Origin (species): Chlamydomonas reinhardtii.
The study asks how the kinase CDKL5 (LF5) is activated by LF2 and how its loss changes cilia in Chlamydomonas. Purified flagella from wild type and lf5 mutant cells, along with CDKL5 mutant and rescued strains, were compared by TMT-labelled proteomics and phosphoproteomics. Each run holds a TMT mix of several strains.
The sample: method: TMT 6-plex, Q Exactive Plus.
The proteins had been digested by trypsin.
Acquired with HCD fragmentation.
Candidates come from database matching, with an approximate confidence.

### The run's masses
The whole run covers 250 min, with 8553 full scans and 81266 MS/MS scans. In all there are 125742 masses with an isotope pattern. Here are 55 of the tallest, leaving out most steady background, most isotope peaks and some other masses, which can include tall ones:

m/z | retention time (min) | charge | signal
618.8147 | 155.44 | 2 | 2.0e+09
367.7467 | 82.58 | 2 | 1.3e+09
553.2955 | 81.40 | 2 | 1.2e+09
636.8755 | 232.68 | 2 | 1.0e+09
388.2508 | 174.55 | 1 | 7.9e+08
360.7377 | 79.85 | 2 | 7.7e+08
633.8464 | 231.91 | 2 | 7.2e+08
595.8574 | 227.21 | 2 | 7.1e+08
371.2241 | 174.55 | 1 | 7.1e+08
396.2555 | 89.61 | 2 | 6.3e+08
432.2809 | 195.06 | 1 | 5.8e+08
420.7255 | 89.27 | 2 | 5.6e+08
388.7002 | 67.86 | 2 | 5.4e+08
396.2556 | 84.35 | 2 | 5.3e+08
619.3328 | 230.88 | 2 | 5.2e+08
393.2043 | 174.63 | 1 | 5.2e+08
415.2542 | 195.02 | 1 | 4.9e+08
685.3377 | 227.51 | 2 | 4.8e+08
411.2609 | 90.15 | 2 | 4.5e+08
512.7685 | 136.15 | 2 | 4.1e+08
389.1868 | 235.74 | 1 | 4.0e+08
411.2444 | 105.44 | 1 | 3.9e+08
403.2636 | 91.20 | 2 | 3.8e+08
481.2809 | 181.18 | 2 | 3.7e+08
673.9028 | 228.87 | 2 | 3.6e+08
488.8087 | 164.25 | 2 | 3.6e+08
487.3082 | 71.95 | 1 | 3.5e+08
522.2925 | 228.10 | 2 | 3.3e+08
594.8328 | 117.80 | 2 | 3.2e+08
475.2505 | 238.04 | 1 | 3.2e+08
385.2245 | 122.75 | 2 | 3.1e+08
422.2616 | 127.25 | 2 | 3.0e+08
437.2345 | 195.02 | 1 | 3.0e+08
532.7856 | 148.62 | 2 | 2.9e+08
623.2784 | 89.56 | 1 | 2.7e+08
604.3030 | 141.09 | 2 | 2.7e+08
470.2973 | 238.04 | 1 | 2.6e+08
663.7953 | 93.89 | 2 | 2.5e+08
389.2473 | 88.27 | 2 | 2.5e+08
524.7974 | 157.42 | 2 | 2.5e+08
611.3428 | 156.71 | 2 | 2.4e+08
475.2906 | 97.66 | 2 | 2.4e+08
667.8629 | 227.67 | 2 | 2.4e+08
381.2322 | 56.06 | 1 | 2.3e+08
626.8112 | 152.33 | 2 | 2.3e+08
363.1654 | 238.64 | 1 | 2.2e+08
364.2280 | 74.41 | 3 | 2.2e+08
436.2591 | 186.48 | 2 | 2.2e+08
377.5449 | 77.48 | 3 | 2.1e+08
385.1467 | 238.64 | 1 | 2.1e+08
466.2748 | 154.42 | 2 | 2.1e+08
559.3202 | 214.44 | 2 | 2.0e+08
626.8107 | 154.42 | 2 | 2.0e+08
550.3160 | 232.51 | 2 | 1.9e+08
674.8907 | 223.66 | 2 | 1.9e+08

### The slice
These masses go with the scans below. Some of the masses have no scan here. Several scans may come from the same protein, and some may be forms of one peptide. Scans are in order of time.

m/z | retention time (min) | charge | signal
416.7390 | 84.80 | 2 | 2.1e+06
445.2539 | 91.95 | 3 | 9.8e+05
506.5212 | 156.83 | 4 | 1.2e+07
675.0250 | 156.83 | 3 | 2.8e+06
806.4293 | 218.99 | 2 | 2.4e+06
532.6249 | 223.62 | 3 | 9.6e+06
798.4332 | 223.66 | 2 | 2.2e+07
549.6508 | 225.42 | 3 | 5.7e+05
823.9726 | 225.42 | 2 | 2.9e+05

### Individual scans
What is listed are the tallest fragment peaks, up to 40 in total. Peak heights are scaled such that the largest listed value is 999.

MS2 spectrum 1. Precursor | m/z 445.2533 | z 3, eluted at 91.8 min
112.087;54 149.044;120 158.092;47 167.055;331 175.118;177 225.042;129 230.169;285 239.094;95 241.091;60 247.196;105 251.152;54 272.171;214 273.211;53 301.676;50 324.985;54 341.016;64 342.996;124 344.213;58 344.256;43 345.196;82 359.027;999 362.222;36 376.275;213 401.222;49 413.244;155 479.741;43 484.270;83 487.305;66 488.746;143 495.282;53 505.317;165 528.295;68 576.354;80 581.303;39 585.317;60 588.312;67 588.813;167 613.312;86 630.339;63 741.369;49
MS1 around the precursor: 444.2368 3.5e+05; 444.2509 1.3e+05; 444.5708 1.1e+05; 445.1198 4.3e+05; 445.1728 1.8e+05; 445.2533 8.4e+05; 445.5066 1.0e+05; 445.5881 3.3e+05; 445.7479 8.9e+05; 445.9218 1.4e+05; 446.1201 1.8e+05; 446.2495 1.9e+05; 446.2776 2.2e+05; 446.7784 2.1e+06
Peptide candidates: {"[TMT6plex]-DREQAEK[TMT6plex]": "high"}
From: Flagellar protofilament ribbon protein (RIB43a, Q9M6B0)
Assigned peaks:
230.17,tag ion
376.28,y1
505.32,y2
613.31,b3-NH3
484.27,b2-NH3
345.20,b1
576.35,y3
487.31,y2-H2O
630.34,b3
251.15,b2^2
112.09,immonium R-NH3
495.28,y6^2
741.37,b4-NH3
479.74,b6^2

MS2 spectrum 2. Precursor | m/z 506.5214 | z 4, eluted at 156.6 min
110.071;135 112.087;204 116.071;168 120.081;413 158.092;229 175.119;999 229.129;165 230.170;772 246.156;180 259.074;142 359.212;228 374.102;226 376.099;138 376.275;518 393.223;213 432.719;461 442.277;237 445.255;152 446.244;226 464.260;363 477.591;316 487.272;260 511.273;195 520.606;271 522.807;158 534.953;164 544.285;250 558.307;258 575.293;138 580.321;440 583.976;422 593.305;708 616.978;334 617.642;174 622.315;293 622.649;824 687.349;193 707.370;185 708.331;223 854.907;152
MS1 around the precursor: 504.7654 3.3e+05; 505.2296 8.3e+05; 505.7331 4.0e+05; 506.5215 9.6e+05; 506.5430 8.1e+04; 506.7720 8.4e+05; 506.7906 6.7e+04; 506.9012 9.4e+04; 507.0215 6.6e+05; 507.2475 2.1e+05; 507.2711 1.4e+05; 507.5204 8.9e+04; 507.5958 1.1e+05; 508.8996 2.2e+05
Peptide candidates: {"[TMT6plex]-EQAEK[TMT6plex]DRDEAFAR": "high"}
From: Flagellar protofilament ribbon protein (RIB43a, Q9M6B0)
Assigned peaks:
175.12,y1
230.17,tag ion
593.31,y5
432.72,y7^2
580.32,b6^2
120.08,immonium F
464.26,y4
477.59,b8^3
520.61,b9^3
487.27,b2
558.31,b3
544.29,b10^3
158.09,y1-NH3
359.21,b1
446.24,y9^3
708.33,y6
393.22,y3
112.09,immonium R-NH3
687.35,b4
707.37,b8-NH3^2
246.16,y2
229.13,y2-NH3
522.81,b5^2
575.29,y5-H2O

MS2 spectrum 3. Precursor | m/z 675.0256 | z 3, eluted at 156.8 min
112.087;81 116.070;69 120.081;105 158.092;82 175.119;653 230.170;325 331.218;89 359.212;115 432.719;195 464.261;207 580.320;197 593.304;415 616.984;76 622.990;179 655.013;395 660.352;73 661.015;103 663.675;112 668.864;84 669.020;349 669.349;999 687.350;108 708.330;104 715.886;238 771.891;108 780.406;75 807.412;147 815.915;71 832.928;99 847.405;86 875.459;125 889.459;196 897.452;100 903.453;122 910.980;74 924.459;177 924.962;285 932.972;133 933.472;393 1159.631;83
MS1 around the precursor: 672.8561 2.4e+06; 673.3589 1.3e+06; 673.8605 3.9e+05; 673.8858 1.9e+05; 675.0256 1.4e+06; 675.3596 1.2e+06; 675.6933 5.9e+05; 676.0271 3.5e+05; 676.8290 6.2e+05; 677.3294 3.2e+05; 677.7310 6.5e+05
Same neutral mass as scan 2, in a different charge state and at about the same time. The peaks in common include that scan's b1, b4, b6^2, y1, y4, y5, y6 and y7^2.
Peptide candidates: {"[TMT6plex]-EQAEK[TMT6plex]DRDEAFAR": "high"}
From: Flagellar protofilament ribbon protein (RIB43a, Q9M6B0)
Assigned peaks:
669.35,parent-NH3^3
175.12,y1
593.30,y5
669.02,parent-H2O^3
230.17,tag ion
715.89,b8^2
464.26,y4
580.32,b6^2
889.46,b11^2
432.72,y7^2
807.41,b10-NH3^2
359.21,b1
771.89,b9-NH3^2
687.35,b4
120.08,immonium F
708.33,y6
832.93,y12^2
331.22,a1
847.41,y7-NH3
668.86,y9^2
1159.63,b6
158.09,y1-NH3
112.09,immonium R-NH3
780.41,b9^2
660.35,y9-NH3^2

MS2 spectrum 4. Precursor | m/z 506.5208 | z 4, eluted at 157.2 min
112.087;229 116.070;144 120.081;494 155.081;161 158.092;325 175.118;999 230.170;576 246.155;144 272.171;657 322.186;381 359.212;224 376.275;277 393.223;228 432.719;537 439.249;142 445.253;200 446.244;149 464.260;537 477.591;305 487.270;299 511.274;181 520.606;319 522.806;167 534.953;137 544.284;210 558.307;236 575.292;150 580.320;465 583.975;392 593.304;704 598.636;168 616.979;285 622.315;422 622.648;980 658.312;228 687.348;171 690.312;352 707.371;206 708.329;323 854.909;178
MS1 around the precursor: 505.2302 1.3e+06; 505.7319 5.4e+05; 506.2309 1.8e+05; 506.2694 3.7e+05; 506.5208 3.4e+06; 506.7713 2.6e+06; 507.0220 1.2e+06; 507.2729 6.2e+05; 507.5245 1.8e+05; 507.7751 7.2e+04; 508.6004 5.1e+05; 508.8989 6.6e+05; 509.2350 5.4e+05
The same neutral mass as scan 3, in a different charge state and at about the same time. Recurring here: that scan's b1, b4, b6^2, y1, y4, y5, y6 and y7^2.
Peptide candidates: {"[TMT6plex]-EQAEK[TMT6plex]DRDEAFAR": "high"}
From: Flagellar protofilament ribbon protein (RIB43a, Q9M6B0)
Assigned peaks:
175.12,y1
593.30,y5
230.17,tag ion
464.26,y4
432.72,y7^2
120.08,immonium F
580.32,b6^2
690.31,y6-H2O
158.09,y1-NH3
708.33,y6
520.61,b9^3
477.59,b8^3
487.27,b2
558.31,b3
112.09,immonium R-NH3
393.22,y3
359.21,b1
544.28,b10^3
707.37,b8-NH3^2
687.35,b4
522.81,b5^2
575.29,y5-H2O
446.24,y9^3
246.16,y2
439.25,b7^3

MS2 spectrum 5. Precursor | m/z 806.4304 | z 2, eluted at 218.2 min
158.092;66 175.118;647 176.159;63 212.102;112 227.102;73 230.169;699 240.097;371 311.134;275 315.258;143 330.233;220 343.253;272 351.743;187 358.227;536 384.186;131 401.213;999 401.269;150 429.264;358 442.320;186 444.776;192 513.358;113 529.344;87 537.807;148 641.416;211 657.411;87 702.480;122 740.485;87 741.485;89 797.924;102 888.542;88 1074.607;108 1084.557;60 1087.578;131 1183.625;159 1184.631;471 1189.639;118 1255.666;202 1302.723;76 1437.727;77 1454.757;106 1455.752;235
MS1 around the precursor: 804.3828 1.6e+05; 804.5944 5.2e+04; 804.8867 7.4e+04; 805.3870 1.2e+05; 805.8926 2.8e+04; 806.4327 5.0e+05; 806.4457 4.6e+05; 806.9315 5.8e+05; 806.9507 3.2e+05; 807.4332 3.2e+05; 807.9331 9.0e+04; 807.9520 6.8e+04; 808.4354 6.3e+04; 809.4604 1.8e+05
Peptide candidates: {"[TMT6plex]-LVAQVP[Oxidation]NEDPER": "medium"}
From: Flagellar protofilament ribbon protein (RIB43a, Q9M6B0), if the peptide is right
Assigned peaks:
401.21,y3
230.17,tag ion
175.12,y1
343.25,b1
641.42,b4
442.32,b2
315.26,a1
384.19,y3-NH3
513.36,b3
740.49,b5
1437.73,b11
158.09,y1-NH3

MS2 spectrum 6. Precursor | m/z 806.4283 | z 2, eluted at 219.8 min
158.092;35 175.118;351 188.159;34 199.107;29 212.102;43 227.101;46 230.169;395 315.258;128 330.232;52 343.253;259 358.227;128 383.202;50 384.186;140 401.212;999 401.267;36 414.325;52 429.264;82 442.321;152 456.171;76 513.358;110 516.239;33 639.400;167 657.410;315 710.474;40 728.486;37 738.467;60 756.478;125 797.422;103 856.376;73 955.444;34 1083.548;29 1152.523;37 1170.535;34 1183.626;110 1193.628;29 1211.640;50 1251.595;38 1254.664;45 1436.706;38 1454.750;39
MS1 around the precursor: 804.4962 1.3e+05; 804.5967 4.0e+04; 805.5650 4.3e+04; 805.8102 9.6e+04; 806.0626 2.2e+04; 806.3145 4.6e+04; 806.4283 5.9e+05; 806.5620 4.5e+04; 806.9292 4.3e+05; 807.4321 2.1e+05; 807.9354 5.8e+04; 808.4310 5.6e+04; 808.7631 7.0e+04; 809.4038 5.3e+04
Peptide candidates: no reliable match

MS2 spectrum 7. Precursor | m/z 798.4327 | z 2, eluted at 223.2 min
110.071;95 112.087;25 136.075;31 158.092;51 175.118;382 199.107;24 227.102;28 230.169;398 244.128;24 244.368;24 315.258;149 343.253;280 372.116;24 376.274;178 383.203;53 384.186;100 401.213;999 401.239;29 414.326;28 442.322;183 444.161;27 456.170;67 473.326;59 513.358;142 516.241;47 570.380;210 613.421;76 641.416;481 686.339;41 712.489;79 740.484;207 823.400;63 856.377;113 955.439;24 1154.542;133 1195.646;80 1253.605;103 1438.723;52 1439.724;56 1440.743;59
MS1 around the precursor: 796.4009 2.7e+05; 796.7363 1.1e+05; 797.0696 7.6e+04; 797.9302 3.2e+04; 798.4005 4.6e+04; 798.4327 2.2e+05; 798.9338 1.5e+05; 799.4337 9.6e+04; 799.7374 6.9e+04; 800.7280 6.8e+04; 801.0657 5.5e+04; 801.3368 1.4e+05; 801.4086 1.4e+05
Peptide candidates: {"[TMT6plex]-LVAQVPNEDPER": "high"}
From: Flagellar protofilament ribbon protein (RIB43a, Q9M6B0)
Assigned peaks:
401.21,y3
641.42,b4
230.17,tag ion
175.12,y1
343.25,b1
740.48,b5
442.32,b2
315.26,a1
513.36,b3
1154.54,y10
856.38,y7
1253.61,y11
384.19,y3-NH3
1195.65,b9
712.49,a5
613.42,a4
456.17,internal PNED
383.20,y3-H2O
158.09,y1-NH3
516.24,y4
227.10,internal PE
414.33,a2
112.09,immonium R-NH3
955.44,y8
199.11,internal PE-CO

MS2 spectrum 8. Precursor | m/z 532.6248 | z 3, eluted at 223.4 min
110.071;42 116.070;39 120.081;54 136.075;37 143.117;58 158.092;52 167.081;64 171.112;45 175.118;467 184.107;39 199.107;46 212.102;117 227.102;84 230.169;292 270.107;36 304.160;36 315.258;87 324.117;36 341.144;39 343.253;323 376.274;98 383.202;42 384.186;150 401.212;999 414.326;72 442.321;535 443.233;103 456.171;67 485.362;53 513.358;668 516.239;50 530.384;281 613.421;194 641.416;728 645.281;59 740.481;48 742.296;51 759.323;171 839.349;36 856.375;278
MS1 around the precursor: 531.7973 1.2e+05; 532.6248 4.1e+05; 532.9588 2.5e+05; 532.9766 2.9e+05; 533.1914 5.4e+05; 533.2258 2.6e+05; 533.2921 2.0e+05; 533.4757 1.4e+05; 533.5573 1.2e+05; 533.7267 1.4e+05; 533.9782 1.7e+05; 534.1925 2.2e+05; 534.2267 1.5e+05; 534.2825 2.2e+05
The same neutral mass as scan 7, in a different charge state and at about the same time. The peaks in common include scan 7's b2, b3, b4, b5, y1, y3, y4 and y7.
Peptide candidates: {"[TMT6plex]-LVAQVPNEDPER": "high"}
From: Flagellar protofilament ribbon protein (RIB43a, Q9M6B0)
Assigned peaks:
401.21,y3
641.42,b4
513.36,b3
442.32,b2
175.12,y1
343.25,b1
230.17,tag ion
856.38,y7
613.42,a4
759.32,y6
384.19,y3-NH3
212.10,internal PN
315.26,a1
227.10,internal PE
414.33,a2
456.17,internal PNED
645.28,y5
143.12,internal VA-CO
485.36,a3
158.09,y1-NH3
742.30,y6-NH3
516.24,y4
740.48,b5
199.11,internal PE-CO
171.11,internal VA
383.20,y3-H2O
184.11,internal PN-CO
341.14,internal PNE
304.16,y2
839.35,y7-NH3

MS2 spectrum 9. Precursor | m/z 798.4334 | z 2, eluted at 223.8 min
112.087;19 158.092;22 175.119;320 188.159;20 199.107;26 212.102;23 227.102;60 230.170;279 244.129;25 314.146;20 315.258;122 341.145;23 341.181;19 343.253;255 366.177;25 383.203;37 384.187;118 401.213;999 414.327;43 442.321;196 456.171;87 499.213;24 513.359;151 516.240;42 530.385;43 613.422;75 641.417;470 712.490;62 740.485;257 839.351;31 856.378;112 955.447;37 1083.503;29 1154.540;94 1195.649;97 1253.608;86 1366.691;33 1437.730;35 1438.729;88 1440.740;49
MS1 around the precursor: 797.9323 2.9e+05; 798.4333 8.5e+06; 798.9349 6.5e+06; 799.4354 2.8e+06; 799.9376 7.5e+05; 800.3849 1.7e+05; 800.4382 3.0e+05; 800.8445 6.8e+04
Same neutral mass as scan 8, at another charge and at about the same time. The peaks in common include scan 8's b2, b3, b4, b5, y1, y3, y4 and y7.
Peptide candidates: {"[TMT6plex]-LVAQVPNEDPER": "high"}
From: Flagellar protofilament ribbon protein (RIB43a, Q9M6B0)
Assigned peaks:
401.21,y3
641.42,b4
175.12,y1
230.17,tag ion
740.49,b5
343.25,b1
442.32,b2
513.36,b3
315.26,a1
384.19,y3-NH3
856.38,y7
1195.65,b9
1154.54,y10
456.17,internal PNED
1253.61,y11
613.42,a4
712.49,a5
227.10,internal PE
414.33,a2
516.24,y4
955.45,y8
383.20,y3-H2O
839.35,y7-NH3
1083.50,y9
199.11,internal PE-CO
499.21,y4-NH3
341.15,internal PNE
212.10,internal PN
158.09,y1-NH3
112.09,immonium R-NH3

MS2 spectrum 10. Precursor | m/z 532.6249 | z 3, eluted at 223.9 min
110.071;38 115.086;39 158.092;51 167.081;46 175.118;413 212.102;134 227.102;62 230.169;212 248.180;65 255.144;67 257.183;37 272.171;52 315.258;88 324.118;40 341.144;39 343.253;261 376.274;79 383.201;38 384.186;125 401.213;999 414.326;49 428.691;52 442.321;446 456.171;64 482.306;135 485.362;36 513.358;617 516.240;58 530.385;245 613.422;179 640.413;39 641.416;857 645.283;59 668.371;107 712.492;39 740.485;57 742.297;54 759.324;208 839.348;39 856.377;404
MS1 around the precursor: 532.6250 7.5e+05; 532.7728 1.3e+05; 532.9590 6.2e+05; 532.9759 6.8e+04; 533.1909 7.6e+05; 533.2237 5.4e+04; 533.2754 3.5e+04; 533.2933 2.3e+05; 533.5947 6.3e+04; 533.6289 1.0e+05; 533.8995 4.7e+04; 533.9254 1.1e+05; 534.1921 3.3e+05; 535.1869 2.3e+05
Same precursor as scan 8. Recurring here: scan 8's b4, b5, y1, y3, y4, y5, y6 and y7.
Peptide candidates: {"[TMT6plex]-LVAQVPNEDPER": "high"}
From: Flagellar protofilament ribbon protein (RIB43a, Q9M6B0)
Assigned peaks:
401.21,y3
641.42,b4
513.36,b3
442.32,b2
175.12,y1
856.38,y7
343.25,b1
230.17,tag ion
759.32,y6
613.42,a4
212.10,internal PN
384.19,y3-NH3
315.26,a1
456.17,internal PNED
227.10,internal PE
645.28,y5
516.24,y4
740.49,b5
742.30,y6-NH3
428.69,y7^2
158.09,y1-NH3
414.33,a2
712.49,a5
341.14,internal PNE
839.35,y7-NH3
383.20,y3-H2O
485.36,a3

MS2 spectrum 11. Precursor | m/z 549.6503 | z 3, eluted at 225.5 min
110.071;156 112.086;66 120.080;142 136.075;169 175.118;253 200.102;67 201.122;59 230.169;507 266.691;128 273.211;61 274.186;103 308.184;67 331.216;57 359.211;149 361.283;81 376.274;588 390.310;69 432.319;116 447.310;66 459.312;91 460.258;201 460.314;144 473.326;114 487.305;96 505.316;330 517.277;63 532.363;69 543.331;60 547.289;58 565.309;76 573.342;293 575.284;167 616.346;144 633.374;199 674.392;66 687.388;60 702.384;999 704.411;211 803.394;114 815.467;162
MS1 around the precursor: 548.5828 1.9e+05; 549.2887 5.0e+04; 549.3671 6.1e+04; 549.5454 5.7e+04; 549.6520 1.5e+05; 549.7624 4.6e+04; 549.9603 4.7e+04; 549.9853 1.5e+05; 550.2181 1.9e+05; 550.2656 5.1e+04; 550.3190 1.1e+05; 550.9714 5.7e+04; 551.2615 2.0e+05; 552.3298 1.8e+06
Peptide candidates: {"[TMT6plex]-ETLELQAQEK[TMT6plex]": "high"}
From: Flagellar protofilament ribbon protein (RIB43a, Q9M6B0)
Assigned peaks:
702.38,b4
376.27,y1
230.17,tag ion
505.32,y2
573.34,b3
704.41,y4
460.26,b2
633.37,y3
815.47,b5
359.21,b1
616.35,y3-NH3
487.31,y2-H2O
308.18,y3-H2O^2
200.10,internal QA
674.39,a4
687.39,y4-NH3
331.22,a1

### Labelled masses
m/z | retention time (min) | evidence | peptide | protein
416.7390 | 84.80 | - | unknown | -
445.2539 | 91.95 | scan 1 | [TMT6plex]-DREQAEK[TMT6plex] | RIB43a
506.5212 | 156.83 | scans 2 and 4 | [TMT6plex]-EQAEK[TMT6plex]DRDEAFAR | RIB43a
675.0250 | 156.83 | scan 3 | [TMT6plex]-EQAEK[TMT6plex]DRDEAFAR | RIB43a
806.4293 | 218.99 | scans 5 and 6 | [TMT6plex]-LVAQVP[Oxidation]NEDPER (uncertain) | RIB43a, if the peptide is right
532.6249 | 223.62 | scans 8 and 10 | [TMT6plex]-LVAQVPNEDPER | RIB43a
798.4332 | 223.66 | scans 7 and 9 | [TMT6plex]-LVAQVPNEDPER | RIB43a
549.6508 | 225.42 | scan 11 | [TMT6plex]-ETLELQAQEK[TMT6plex] | RIB43a
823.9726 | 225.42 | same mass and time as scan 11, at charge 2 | [TMT6plex]-ETLELQAQEK[TMT6plex] | RIB43a

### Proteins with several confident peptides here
- Scans 1, 2, 3, 4, 7, 8, 9, 10 and 11: 4 peptides of Flagellar protofilament ribbon protein (RIB43a, Q9M6B0). These scans cover residues 4-15, 32-41 and 43-57 of its 367 residues. Scan 5 may belong here too.